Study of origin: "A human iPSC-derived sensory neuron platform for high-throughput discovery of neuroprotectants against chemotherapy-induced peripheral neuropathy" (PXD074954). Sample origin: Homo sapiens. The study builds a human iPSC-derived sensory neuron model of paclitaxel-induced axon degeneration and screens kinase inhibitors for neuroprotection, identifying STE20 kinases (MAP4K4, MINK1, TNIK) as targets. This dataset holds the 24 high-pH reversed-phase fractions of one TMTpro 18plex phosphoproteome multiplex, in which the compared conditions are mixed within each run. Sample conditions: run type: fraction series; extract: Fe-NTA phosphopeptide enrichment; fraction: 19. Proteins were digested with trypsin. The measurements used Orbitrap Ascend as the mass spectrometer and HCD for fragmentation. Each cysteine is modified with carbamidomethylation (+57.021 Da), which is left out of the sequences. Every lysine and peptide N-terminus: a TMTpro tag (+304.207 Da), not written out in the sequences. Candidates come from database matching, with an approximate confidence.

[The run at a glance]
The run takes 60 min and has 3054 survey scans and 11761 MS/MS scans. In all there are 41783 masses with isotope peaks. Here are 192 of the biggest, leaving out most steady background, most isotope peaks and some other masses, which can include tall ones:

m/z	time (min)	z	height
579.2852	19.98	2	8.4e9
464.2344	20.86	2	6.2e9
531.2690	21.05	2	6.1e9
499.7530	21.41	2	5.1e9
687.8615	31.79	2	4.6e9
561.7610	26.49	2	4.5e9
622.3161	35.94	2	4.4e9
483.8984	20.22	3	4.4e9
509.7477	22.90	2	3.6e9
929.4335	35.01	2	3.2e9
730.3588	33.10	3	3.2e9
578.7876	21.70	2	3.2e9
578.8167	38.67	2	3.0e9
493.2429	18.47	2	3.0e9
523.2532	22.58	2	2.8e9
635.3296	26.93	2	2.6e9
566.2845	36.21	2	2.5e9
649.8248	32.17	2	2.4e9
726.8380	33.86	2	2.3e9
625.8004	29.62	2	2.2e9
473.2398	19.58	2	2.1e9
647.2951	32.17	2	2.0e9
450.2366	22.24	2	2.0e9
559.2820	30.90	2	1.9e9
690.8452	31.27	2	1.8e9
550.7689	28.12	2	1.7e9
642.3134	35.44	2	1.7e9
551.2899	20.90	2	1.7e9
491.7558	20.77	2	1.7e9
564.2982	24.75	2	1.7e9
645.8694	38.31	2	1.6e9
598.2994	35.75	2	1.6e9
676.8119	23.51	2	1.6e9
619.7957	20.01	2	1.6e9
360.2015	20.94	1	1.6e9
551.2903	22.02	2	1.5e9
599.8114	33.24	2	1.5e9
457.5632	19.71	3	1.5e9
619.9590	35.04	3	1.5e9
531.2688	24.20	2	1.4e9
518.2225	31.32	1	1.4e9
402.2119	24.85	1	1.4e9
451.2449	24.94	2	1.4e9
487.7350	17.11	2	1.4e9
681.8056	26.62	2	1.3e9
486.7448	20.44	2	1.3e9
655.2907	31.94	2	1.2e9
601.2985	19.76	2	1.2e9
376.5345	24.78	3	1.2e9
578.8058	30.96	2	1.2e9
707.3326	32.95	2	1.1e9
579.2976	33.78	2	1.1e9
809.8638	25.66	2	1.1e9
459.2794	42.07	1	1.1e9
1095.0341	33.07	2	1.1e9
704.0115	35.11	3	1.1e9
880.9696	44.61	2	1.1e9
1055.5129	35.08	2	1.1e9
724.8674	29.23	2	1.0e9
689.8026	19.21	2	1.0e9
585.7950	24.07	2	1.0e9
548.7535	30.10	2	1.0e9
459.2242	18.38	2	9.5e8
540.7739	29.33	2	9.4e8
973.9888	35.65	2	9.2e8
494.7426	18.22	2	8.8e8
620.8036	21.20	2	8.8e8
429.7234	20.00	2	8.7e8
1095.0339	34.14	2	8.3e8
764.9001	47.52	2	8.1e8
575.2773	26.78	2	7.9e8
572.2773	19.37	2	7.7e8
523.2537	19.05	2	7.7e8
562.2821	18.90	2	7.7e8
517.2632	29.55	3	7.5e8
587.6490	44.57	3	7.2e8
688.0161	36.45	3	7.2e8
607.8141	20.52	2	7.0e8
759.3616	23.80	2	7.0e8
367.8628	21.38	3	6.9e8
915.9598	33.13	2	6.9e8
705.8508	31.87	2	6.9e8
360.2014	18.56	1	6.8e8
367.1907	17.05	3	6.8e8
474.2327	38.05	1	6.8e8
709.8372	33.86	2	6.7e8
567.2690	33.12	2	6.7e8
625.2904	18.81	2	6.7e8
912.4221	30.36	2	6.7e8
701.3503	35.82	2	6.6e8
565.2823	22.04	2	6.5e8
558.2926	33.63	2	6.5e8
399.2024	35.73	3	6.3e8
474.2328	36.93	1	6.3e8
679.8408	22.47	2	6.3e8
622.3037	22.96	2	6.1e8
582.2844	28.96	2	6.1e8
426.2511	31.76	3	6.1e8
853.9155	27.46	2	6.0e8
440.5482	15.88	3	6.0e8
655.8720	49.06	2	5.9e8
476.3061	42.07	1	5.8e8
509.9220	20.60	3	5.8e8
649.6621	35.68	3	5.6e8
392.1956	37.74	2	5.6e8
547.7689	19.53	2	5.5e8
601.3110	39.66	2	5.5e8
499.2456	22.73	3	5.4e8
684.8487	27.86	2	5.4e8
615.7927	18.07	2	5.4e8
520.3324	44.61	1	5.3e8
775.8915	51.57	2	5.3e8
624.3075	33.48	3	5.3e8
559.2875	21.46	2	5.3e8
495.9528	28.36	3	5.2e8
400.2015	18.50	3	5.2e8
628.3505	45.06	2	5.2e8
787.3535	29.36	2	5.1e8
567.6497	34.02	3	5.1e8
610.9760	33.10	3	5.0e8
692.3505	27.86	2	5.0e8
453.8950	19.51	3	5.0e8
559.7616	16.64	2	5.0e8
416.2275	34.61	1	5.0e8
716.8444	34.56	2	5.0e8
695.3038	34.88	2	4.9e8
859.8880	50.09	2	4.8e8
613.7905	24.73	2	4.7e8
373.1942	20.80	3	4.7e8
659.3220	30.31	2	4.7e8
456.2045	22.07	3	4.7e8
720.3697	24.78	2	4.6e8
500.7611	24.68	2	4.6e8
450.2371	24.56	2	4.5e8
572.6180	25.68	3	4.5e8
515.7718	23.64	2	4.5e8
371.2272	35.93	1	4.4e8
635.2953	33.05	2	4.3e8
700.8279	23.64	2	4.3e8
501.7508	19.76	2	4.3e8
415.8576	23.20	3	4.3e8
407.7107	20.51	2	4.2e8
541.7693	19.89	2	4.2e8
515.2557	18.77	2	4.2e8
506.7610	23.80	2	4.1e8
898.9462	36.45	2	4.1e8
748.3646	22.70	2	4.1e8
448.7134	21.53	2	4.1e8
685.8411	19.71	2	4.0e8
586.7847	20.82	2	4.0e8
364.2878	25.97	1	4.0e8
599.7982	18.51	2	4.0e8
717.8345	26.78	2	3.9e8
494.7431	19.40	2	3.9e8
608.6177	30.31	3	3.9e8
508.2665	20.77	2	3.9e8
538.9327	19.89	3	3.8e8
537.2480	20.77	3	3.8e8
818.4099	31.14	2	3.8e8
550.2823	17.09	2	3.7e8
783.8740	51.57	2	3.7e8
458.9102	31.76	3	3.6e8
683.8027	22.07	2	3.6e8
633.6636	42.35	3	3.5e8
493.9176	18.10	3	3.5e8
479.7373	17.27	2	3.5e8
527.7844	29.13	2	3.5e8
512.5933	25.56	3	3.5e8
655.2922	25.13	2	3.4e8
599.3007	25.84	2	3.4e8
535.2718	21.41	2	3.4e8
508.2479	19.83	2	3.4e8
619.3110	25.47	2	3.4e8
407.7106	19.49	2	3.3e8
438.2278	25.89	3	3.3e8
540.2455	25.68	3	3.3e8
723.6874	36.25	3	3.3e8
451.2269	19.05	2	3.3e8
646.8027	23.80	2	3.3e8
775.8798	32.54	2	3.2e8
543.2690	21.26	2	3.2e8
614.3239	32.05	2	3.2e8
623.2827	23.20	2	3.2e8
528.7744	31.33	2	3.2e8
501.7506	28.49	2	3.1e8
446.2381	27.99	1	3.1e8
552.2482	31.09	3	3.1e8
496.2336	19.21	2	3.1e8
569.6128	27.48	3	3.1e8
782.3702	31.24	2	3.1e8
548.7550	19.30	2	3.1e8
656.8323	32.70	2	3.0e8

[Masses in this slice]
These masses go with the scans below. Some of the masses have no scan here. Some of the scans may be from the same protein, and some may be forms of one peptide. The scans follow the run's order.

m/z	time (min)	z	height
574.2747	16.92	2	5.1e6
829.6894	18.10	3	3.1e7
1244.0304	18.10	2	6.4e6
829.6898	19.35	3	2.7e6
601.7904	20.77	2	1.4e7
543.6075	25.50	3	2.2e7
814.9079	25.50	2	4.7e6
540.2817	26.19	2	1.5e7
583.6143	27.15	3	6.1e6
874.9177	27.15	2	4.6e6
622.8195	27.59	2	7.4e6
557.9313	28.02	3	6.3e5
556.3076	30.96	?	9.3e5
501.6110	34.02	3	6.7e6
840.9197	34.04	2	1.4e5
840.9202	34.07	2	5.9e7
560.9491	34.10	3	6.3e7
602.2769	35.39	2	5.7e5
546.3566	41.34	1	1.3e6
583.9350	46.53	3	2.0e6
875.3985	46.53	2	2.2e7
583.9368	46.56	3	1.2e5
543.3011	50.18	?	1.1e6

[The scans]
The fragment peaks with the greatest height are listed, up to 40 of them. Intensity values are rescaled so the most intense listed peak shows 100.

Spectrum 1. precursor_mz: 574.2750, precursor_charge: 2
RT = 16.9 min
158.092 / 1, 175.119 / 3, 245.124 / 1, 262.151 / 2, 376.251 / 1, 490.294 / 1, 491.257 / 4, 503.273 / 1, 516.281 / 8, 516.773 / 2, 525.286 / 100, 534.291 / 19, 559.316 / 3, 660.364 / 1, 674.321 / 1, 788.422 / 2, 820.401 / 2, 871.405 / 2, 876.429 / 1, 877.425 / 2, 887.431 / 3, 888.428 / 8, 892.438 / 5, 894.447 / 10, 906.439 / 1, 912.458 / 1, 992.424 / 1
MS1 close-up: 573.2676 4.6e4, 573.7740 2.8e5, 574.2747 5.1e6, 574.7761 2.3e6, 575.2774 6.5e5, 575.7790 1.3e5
Interpretation: ANS[+79.9663]TQSR
ID confidence: very high
Source protein: Isoform 2 of WD repeat-containing protein 20 (WDR20, Q8TBZ3-2) (or a close relative)
Fragment matches:
- y1, 175.119
- y2, 262.151
- y4, 491.257
- b1, 376.251
- b2, 490.294
- y1-NH3, 158.092
- y2-NH3, 245.124
- y6-H3PO4, 674.321
- b3-H3PO4, 559.316
- b4-H3PO4, 660.364
- b5-H3PO4, 788.422
- precursor-H3PO4++, 525.286

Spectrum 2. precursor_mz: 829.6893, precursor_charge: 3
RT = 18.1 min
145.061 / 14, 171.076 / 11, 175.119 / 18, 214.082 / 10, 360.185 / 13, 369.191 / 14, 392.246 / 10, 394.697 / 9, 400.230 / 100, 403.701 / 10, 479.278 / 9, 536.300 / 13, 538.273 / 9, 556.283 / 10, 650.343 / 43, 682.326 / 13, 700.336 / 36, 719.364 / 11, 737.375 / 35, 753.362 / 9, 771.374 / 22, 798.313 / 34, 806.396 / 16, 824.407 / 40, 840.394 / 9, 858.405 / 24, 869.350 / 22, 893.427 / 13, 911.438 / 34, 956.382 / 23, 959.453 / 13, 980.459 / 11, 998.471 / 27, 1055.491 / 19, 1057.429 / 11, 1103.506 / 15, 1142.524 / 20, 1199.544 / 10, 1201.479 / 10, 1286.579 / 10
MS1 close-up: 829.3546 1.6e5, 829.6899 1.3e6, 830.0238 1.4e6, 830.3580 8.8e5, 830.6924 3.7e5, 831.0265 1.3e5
Interpretation: SSGNSSSSGSGSGSTSAGSSS[+79.9663]PGAR
ID confidence: high
Next best: SSGNSSSSGSGSGSTSAGSS[+79.9663]SPGAR (very low)
Localization is not certain.
Source protein: Aspartyl/asparaginyl beta-hydroxylase (ASPH, Q12797)
Fragment matches (best match):
- y1, 175.119
- y4, 400.230
- y8, 798.313
- y9, 869.350
- y10, 956.382
- y11, 1057.429
- y13, 1201.479
- b1, 392.246
- b2, 479.278
- b3, 536.300
- b4, 650.343
- b5, 737.375
- b6, 824.407
- b7, 911.438
- b8, 998.471
- b9, 1055.491
- b10, 1142.524
- b11, 1199.544
- b12, 1286.579
- y6-H3PO4, 556.283
- y8-H3PO4, 700.336
- y9-H3PO4, 771.374
- y10-H3PO4, 858.405
- y11-H3PO4, 959.453
- y13-H3PO4, 1103.506
- b5-H2O, 719.364
- b6-H2O, 806.396
- b7-H2O, 893.427
- b8-H2O, 980.459
- internal-SG, 145.061

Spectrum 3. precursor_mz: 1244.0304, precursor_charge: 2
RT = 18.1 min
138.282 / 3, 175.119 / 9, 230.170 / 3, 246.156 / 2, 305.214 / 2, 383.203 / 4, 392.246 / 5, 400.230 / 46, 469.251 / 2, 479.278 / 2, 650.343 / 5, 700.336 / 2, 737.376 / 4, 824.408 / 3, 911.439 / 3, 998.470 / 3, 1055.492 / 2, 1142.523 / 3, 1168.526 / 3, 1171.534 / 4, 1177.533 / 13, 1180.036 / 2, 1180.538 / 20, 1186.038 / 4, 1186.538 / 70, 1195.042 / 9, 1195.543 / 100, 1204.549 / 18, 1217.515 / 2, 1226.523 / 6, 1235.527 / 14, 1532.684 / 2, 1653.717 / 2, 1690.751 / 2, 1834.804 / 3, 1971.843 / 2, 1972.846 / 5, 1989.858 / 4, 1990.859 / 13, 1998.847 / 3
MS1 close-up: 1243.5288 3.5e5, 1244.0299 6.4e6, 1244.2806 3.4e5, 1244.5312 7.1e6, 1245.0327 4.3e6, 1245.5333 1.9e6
The same neutral mass as scan 2, in a different charge state and at about the same time. Shared peaks include that scan's b5, b6, b7, b8, b9, b10, y1 and y4.
Interpretation: SSGNSSSSGSGSGSTSAGSSS[+79.9663]PGAR
ID confidence: high
Source protein: Aspartyl/asparaginyl beta-hydroxylase (ASPH, Q12797)
Fragment matches:
- y1, 175.119
- y2, 246.156
- y4, 400.230
- b1, 392.246
- b2, 479.278
- b4, 650.343
- b5, 737.376
- b6, 824.408
- b7, 911.439
- b8, 998.470
- b9, 1055.492
- b10, 1142.523
- y4-NH3, 383.203
- y5-H3PO4, 469.251
- y8-H3PO4, 700.336
- b21-H3PO4, 1989.858
- precursor-H3PO4++, 1195.042
- precursor-NH3++, 1235.527
- tag ion, 305.214

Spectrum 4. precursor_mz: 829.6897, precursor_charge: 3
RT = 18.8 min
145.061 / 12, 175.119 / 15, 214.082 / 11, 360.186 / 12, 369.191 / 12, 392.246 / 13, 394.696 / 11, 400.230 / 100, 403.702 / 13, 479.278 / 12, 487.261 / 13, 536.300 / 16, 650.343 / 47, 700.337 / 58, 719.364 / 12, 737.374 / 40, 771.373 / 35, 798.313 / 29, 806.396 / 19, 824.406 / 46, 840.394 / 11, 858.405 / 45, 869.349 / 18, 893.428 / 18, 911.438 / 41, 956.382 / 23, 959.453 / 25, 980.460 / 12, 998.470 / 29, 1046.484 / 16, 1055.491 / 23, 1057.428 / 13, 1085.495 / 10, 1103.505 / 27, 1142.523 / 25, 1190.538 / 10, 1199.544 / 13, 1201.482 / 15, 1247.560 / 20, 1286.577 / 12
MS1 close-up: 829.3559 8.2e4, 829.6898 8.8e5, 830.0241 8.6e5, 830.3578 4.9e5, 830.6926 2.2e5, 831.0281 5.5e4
Same neutral mass as scan 3, in a different charge state. A modification may sit on another residue here, which would move the fragments between the two sites. The peaks in common include that scan's b5, b6, b7, b8, b9, b10, y1 and y4.
Interpretation: SSGNSSSSGSGSGSTSAGSS[+79.9663]SPGAR
ID confidence: moderate
Next best: SSGNSSSSGSGSGSTSAGS[+79.9663]SSPGAR (very low); SSGNSSSSGSGSGSTSAGSSS[+79.9663]PGAR (very low)
Localization is not certain.
Source protein: Aspartyl/asparaginyl beta-hydroxylase (ASPH, Q12797)
Fragment matches (best match):
- y1, 175.119
- y4, 400.230
- y5, 487.261
- y8, 798.313
- y9, 869.349
- y10, 956.382
- y11, 1057.428
- y13, 1201.482
- b1, 392.246
- b2, 479.278
- b3, 536.300
- b4, 650.343
- b5, 737.374
- b6, 824.406
- b7, 911.438
- b8, 998.470
- b9, 1055.491
- b10, 1142.523
- b11, 1199.544
- b12, 1286.577
- y8-H3PO4, 700.337
- y9-H3PO4, 771.373
- y10-H3PO4, 858.405
- y11-H3PO4, 959.453
- y12-H3PO4, 1046.484
- y13-H3PO4, 1103.505
- y14-H3PO4, 1190.538
- y15-H3PO4, 1247.560
- b5-H2O, 719.364
- b6-H2O, 806.396
- b7-H2O, 893.428
- b8-H2O, 980.460
- internal-SG, 145.061

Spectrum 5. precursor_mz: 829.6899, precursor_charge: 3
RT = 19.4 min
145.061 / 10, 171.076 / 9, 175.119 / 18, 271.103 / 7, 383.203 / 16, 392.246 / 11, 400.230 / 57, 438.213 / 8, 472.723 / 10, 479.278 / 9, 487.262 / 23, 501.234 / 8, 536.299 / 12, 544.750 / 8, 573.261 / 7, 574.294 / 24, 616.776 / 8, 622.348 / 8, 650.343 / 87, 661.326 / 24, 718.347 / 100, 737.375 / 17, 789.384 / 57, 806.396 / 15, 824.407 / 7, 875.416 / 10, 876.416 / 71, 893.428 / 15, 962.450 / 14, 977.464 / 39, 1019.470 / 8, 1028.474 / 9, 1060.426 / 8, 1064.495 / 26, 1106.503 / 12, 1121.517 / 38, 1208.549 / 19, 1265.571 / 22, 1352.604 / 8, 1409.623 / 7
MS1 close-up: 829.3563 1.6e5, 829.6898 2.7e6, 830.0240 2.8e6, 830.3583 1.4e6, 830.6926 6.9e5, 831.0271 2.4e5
Same neutral mass as scan 3, at another charge. A modification may sit on another residue here, which would move the fragments between the two sites. Recurring here: that scan's b1, b2, b4, b5, b6, y1 and y4.
Interpretation: SSGNSSS[+79.9663]SGSGSGSTSAGSSSPGAR
ID confidence: low
Next best: SSGNSSSS[+79.9663]GSGSGSTSAGSSSPGAR (low); SSGNSS[+79.9663]SSGSGSGSTSAGSSSPGAR (very low)
Localization is not certain.
Source protein: Aspartyl/asparaginyl beta-hydroxylase (ASPH, Q12797)
Fragment matches (best match):
- y1, 175.119
- y4, 400.230
- y5, 487.262
- y6, 574.294
- y7, 661.326
- y8, 718.347
- y9, 789.384
- y10, 876.416
- y11, 977.464
- y12, 1064.495
- y13, 1121.517
- y14, 1208.549
- y15, 1265.571
- y16, 1352.604
- y17, 1409.623
- b1, 392.246
- b2, 479.278
- b3, 536.299
- b4, 650.343
- b5, 737.375
- b6, 824.407
- y4-NH3, 383.203
- b6-H2O, 806.396
- b7-H3PO4, 893.428
- b8-H2O, 1060.426
- a4, 622.348
- internal-SG, 145.061

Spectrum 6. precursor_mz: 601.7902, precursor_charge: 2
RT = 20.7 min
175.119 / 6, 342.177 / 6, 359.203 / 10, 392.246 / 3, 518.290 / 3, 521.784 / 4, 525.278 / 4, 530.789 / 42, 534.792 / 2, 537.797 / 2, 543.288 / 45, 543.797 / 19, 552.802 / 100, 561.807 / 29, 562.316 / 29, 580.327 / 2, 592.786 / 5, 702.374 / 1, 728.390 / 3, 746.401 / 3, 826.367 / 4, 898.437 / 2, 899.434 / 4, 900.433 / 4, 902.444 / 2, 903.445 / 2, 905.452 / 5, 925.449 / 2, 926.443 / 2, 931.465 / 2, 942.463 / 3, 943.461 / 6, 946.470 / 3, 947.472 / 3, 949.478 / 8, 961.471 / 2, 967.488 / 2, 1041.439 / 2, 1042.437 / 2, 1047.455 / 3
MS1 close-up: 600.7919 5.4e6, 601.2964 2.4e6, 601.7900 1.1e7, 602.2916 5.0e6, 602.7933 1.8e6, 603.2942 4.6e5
Interpretation: STS[+79.9663]PSPSR
ID confidence: high
Next best: ST[+79.9663]SPSPSR (very low)
Localization is not certain.
Source protein: U2 snRNP-associated SURP motif-containing protein (U2SURP, O15042) (or a close relative)
Fragment matches (best match):
- y1, 175.119
- y3, 359.203
- y5, 543.288
- b1, 392.246
- y3-NH3, 342.177
- y5-H2O, 525.278
- b3-H3PO4, 562.316
- b5-H3PO4, 746.401
- b5-H2O, 826.367
- precursor-H3PO4++, 552.802
- precursor-H2O++, 592.786

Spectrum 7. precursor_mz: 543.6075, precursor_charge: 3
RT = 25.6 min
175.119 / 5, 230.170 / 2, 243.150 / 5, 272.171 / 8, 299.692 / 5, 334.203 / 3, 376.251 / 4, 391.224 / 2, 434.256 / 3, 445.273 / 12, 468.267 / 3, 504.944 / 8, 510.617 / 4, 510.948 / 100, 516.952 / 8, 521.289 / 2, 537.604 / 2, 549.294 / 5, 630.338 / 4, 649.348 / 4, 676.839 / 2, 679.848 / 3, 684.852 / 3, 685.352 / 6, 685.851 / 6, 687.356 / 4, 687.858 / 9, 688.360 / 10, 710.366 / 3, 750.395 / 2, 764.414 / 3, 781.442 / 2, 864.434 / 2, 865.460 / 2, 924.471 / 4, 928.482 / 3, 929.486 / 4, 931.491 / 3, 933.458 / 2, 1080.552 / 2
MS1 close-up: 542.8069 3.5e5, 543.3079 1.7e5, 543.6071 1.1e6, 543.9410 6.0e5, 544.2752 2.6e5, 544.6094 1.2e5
Interpretation: ESQTNS[+79.9663]LGRPR
ID confidence: very high
Source protein: Rho guanine nucleotide exchange factor 25 (ARHGEF25, Q86VW2)
Fragment matches:
- y1, 175.119
- y2, 272.171
- y4++, 243.150
- y5++, 299.692
- b1, 434.256
- b2, 521.289
- b3, 649.348
- b4, 750.395
- b5, 864.434
- y4-NH3, 468.267
- y6-H3PO4++, 334.203
- y7-H3PO4, 781.442
- y7-H3PO4++, 391.224
- y10-H3PO4++, 549.294
- b6-H3PO4, 933.458
- b9-H3PO4++, 630.338
- precursor-H3PO4+++, 510.948
- precursor-H2O+++, 537.604

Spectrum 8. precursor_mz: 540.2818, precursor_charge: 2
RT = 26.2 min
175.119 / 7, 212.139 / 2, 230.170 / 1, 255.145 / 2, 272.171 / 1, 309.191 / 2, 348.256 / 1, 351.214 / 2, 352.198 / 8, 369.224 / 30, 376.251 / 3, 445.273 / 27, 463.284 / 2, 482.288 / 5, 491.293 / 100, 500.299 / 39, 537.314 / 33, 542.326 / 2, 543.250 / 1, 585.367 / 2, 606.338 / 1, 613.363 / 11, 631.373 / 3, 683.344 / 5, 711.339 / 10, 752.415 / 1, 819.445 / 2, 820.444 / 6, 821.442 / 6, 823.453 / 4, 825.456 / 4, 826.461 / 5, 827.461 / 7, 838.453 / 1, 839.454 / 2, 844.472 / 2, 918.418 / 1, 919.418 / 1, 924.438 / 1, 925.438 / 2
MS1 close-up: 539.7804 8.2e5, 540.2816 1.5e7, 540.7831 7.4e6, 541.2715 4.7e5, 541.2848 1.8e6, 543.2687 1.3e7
Interpretation: AS[+79.9663]PAPPR
ID confidence: high
Source protein: G protein-regulated inducer of neurite outgrowth 1 (GPRIN1, Q7Z2K8)
Fragment matches:
- y1, 175.119
- y2, 272.171
- y3, 369.224
- y5, 537.314
- b1, 376.251
- b2, 543.250
- b4, 711.339
- y2-NH3, 255.145
- y3-H2O, 351.214
- y3-NH3, 352.198
- y6-H3PO4, 606.338
- b2-H3PO4, 445.273
- b3-H3PO4, 542.326
- b4-H3PO4, 613.363
- a1, 348.256
- a4, 683.344
- precursor-H3PO4++, 491.293

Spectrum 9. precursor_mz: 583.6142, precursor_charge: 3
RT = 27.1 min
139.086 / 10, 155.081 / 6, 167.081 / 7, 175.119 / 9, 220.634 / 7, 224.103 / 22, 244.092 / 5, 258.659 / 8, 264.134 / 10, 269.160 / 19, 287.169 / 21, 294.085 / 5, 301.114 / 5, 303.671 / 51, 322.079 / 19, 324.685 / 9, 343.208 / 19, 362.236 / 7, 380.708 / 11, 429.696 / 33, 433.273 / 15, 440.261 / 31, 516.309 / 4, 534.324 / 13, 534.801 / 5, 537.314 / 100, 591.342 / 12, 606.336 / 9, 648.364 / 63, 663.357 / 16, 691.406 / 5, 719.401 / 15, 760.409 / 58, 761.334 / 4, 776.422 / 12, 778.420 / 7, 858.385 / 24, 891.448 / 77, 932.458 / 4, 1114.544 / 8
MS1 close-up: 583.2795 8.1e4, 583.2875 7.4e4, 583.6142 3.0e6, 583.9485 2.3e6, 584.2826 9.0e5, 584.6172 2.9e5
Interpretation: GATGGAGDPGS[+79.9663]PPPAR
ID confidence: very high
Source protein: Mitogen-activated protein kinase kinase kinase 12 (MAP3K12, Q12852)
Fragment matches:
- y1, 175.119
- y3, 343.208
- y4, 440.261
- y4++, 220.634
- y5, 537.314
- y5++, 269.160
- y7, 761.334
- y8, 858.385
- y8++, 429.696
- b1, 362.236
- b2, 433.273
- b3, 534.324
- b4, 591.342
- b5, 648.364
- b6, 719.401
- b7, 776.422
- b8, 891.448
- y6-H3PO4, 606.336
- y6-H3PO4++, 303.671
- y7-H3PO4, 663.357
- y8-H3PO4, 760.409
- y8-H3PO4++, 380.708
- y10-H3PO4, 932.458
- b3-H2O, 516.309
- b11-H3PO4, 1114.544
- a6, 691.406
- internal-PG, 155.081
- internal-AGD, 244.092
- internal-GAGD, 301.114
- internal-PGS[+79.9663], 322.079

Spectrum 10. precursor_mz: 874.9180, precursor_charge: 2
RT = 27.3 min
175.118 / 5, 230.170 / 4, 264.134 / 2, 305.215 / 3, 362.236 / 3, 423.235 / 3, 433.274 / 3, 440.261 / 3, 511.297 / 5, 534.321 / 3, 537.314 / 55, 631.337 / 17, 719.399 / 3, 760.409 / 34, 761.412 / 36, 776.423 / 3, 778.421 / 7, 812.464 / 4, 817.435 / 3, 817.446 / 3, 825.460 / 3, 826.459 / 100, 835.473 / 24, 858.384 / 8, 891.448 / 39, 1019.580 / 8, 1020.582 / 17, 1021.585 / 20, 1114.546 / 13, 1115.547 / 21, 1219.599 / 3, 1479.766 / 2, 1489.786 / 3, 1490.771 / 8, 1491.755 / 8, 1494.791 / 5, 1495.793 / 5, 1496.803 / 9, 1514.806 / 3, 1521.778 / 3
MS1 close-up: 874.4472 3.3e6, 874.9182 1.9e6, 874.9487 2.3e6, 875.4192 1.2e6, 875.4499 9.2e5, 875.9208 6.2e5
Same neutral mass as scan 9, at another charge and at about the same time. The peaks in common include that scan's b3, b6, b7, b8, y1, y4, y5 and y8.
Interpretation: GATGGAGDPGS[+79.9663]PPPAR
ID confidence: very high
Source protein: Mitogen-activated protein kinase kinase kinase 12 (MAP3K12, Q12852)
Fragment matches:
- y1, 175.118
- y4, 440.261
- y5, 537.314
- y8, 858.384
- b1, 362.236
- b2, 433.274
- b3, 534.321
- b6, 719.399
- b7, 776.423
- b8, 891.448
- y4-NH3, 423.235
- y8-H3PO4, 760.409
- b11-H3PO4, 1114.546
- tag ion, 305.215

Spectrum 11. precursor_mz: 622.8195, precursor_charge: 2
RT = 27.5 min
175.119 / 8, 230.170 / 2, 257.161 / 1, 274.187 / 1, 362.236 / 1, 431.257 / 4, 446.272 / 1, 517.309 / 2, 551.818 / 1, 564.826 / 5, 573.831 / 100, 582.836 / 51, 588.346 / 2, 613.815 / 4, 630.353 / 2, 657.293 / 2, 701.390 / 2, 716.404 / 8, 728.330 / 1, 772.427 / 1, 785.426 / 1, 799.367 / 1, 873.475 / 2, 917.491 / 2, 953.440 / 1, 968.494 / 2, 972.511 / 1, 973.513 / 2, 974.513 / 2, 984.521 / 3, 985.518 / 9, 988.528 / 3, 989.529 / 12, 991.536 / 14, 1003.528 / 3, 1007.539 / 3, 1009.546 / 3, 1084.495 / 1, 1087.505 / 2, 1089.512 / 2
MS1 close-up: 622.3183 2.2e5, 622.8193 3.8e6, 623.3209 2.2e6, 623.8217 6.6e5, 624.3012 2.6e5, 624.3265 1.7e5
Interpretation: GS[+79.9663]GAAAATVR
ID confidence: very high
Source protein: Conserved oligomeric Golgi complex subunit 5 (COG5, Q9UP83)
Fragment matches:
- y1, 175.119
- y2, 274.187
- y4, 446.272
- y5, 517.309
- y6, 588.346
- y8, 716.404
- b1, 362.236
- b4, 657.293
- b5, 728.330
- b6, 799.367
- y2-NH3, 257.161
- y9-H3PO4, 785.426
- b2-H3PO4, 431.257
- b5-H3PO4, 630.353
- b6-H3PO4, 701.390
- b7-H3PO4, 772.427
- b8-H3PO4, 873.475
- b8-H2O, 953.440
- precursor-H3PO4++, 573.831
- precursor-H2O++, 613.815

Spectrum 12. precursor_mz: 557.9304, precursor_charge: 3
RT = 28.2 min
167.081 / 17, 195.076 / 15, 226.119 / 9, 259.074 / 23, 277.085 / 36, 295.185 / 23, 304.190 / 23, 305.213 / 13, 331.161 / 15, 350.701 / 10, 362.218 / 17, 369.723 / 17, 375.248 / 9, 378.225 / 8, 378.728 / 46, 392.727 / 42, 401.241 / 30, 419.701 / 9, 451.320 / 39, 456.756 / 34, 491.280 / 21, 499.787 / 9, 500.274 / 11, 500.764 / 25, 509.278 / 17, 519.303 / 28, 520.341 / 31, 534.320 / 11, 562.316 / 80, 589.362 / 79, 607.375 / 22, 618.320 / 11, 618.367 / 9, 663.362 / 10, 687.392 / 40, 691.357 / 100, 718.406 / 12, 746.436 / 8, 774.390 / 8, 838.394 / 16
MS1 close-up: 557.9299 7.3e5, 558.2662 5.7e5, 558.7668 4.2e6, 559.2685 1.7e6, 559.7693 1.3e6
Interpretation: EGAEM[+15.9949]ESS[+79.9663]K
ID confidence: very high
Source protein: Nucleotide exchange factor SIL1 (SIL1, Q9H173)
Fragment matches:
- y1, 451.320
- y2, 618.320
- b2, 491.280
- b3, 562.316
- b4, 691.357
- b5, 838.394
- y2-H3PO4, 520.341
- y3-H3PO4, 607.375
- y3-H3PO4++, 304.190
- b5-CH4SO, 774.390
- a3, 534.320
- a4, 663.362
- tag ion, 305.213

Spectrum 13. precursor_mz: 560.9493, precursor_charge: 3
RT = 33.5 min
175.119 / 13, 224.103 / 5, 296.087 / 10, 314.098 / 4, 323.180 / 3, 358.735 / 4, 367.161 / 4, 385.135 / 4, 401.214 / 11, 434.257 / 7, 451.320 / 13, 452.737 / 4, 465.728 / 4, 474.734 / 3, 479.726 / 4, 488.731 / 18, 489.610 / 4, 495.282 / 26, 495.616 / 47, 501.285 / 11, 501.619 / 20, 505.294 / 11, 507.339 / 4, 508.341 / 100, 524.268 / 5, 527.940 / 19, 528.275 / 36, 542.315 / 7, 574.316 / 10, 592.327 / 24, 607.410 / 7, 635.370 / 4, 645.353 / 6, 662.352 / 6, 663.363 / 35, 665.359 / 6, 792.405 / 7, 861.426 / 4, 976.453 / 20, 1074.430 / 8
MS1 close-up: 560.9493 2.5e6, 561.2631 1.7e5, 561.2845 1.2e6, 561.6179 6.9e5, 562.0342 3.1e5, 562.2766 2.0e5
Interpretation: EASAES[+79.9663]DVGK
ID confidence: very high
Source protein: Protein ITPRID2 (ITPRID2, P28290)
Fragment matches:
- y1, 451.320
- y2, 508.341
- y3, 607.410
- b1, 434.257
- b2, 505.294
- b3, 592.327
- b4, 663.363
- b5, 792.405
- b7, 1074.430
- b3-H2O, 574.316
- b4-H2O, 645.353
- b6-H3PO4, 861.426
- b7-H3PO4, 976.453
- a4, 635.370

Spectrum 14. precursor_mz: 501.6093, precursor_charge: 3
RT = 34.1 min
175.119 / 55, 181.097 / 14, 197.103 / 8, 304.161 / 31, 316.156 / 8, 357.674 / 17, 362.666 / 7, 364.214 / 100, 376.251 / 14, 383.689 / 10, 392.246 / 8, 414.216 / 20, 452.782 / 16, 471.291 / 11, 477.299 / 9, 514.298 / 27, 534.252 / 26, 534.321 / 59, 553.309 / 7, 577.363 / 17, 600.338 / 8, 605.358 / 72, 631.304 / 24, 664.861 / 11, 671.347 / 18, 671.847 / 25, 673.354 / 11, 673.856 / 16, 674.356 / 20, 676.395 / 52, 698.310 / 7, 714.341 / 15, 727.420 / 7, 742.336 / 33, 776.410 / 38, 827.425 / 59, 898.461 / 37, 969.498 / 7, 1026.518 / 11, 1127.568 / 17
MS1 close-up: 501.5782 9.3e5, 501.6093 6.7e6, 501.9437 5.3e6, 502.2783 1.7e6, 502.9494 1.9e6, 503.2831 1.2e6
Interpretation: ATGAALT[-18.0106]PTEER
ID confidence: high
Source protein: Unconventional myosin-IXb (MYO9B, Q13459)
Fragment matches:
- y1, 175.119
- y2, 304.161
- y4, 534.252
- y5, 631.304
- y5++, 316.156
- y6, 714.341
- y6++, 357.674
- y7, 827.425
- y7++, 414.216
- y8, 898.461
- y9, 969.498
- y10, 1026.518
- y11, 1127.568
- b1, 376.251
- b2, 477.299
- b3, 534.321
- b4, 605.358
- b5, 676.395
- a4, 577.363
- internal-T[-18.0106]P, 181.097

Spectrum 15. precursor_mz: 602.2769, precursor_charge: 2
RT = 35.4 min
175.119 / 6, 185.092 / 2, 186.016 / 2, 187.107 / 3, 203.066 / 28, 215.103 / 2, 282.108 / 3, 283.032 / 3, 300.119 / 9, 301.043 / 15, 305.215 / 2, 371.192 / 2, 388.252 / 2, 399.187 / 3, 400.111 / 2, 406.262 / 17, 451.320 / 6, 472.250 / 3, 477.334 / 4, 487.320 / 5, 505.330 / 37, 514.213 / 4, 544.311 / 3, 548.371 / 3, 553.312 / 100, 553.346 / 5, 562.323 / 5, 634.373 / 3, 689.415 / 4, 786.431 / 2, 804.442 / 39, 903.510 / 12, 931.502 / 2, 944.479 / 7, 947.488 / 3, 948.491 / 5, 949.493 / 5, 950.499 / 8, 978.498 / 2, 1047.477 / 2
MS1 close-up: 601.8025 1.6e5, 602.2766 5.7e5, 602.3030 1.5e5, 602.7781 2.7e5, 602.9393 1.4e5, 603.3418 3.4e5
Interpretation: TVPSDVDS[+79.9663]
ID confidence: very high
Source protein: Receptor expression-enhancing protein 4 (REEP4, Q9H6H4)
Fragment matches:
- y1, 186.016
- y2, 301.043
- y3, 400.111
- b1, 406.262
- b2, 505.330
- b4, 689.415
- b5, 804.442
- b6, 903.510
- y2-H3PO4, 203.066
- y2-H2O, 283.032
- b2-H2O, 487.320
- b5-H2O, 786.431
- a2, 477.334
- internal-PS, 185.092
- internal-DV-CO, 187.107
- internal-DV, 215.103
- internal-PSD-H2O, 282.108
- internal-PSD, 300.119
- internal-VPSD, 399.187
- internal-PSDVD, 514.213
- tag ion, 305.215

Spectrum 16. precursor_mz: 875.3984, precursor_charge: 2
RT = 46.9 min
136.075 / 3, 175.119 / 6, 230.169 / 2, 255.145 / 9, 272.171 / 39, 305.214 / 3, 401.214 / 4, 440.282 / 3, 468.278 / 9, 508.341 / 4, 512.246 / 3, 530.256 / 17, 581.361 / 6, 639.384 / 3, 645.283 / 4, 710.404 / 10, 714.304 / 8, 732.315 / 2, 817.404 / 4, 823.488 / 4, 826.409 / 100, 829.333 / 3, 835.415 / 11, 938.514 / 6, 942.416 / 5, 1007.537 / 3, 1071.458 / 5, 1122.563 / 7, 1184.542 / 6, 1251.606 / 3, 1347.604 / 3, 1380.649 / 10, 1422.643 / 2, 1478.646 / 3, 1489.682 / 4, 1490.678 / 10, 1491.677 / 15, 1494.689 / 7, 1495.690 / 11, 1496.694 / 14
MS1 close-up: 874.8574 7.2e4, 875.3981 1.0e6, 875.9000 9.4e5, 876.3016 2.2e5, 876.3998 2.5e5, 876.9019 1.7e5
Interpretation: YIEIDS[+79.9663]DEEPR
ID confidence: very high
Source protein: Protein SDA1 homolog (SDAD1, Q9NVU7)
Fragment matches:
- y1, 175.119
- y2, 272.171
- y3, 401.214
- y4, 530.256
- y5, 645.283
- b1, 468.278
- b2, 581.361
- b3, 710.404
- b4, 823.488
- b5, 938.514
- y2-NH3, 255.145
- y4-H2O, 512.246
- y6-H3PO4, 714.304
- y7-H3PO4, 829.333
- y8-H3PO4, 942.416
- y9-H3PO4, 1071.458
- y10-H3PO4, 1184.542
- b6-H3PO4, 1007.537
- b7-H3PO4, 1122.563
- b8-H3PO4, 1251.606
- b9-H3PO4, 1380.649
- a1, 440.282
- precursor-H3PO4++, 826.409
- immonium Y, 136.075
- tag ion, 305.214

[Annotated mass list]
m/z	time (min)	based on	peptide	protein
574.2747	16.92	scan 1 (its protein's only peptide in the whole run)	ANS[+79.9663]TQSR	WDR20 (or a close relative) (rests on one peptide)
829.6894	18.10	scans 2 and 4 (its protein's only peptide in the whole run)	SSGNSSSSGSGSGSTSAGSSS[+79.9663]PGAR (site uncertain)	ASPH (rests on one peptide)
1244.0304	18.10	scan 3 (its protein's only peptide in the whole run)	SSGNSSSSGSGSGSTSAGSSS[+79.9663]PGAR	ASPH (rests on one peptide)
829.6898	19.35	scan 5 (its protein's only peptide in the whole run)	SSGNSSS[+79.9663]SGSGSGSTSAGSSSPGAR (site uncertain)	ASPH (rests on one peptide)
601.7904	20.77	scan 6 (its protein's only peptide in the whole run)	STS[+79.9663]PSPSR (site uncertain)	U2SURP (or a close relative) (rests on one peptide)
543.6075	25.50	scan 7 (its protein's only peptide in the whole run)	ESQTNS[+79.9663]LGRPR	ARHGEF25 (rests on one peptide)
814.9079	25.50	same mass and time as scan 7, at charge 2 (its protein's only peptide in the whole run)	ESQTNS[+79.9663]LGRPR	ARHGEF25 (rests on one peptide)
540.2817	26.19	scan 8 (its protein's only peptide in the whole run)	AS[+79.9663]PAPPR	GPRIN1 (rests on one peptide)
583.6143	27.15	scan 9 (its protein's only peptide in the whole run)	GATGGAGDPGS[+79.9663]PPPAR	MAP3K12 (rests on one peptide)
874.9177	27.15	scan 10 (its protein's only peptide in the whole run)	GATGGAGDPGS[+79.9663]PPPAR	MAP3K12 (rests on one peptide)
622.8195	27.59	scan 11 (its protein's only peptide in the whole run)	GS[+79.9663]GAAAATVR	COG5 (rests on one peptide)
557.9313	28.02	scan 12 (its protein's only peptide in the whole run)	EGAEM[+15.9949]ESS[+79.9663]K	SIL1 (rests on one peptide)
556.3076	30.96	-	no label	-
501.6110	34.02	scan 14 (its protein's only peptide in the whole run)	ATGAALT[-18.0106]PTEER	MYO9B (rests on one peptide)
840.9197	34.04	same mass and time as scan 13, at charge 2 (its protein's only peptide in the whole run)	EASAES[+79.9663]DVGK	ITPRID2 (rests on one peptide)
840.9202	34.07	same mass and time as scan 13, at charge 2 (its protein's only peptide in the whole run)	EASAES[+79.9663]DVGK	ITPRID2 (rests on one peptide)
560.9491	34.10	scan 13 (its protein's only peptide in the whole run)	EASAES[+79.9663]DVGK	ITPRID2 (rests on one peptide)
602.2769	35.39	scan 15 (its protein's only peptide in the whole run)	TVPSDVDS[+79.9663]	REEP4 (rests on one peptide)
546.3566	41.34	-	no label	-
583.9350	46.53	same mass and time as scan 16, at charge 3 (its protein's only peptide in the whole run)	YIEIDS[+79.9663]DEEPR	SDAD1 (rests on one peptide)
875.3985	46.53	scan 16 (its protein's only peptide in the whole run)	YIEIDS[+79.9663]DEEPR	SDAD1 (rests on one peptide)
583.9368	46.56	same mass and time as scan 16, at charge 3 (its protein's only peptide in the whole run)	YIEIDS[+79.9663]DEEPR	SDAD1 (rests on one peptide)
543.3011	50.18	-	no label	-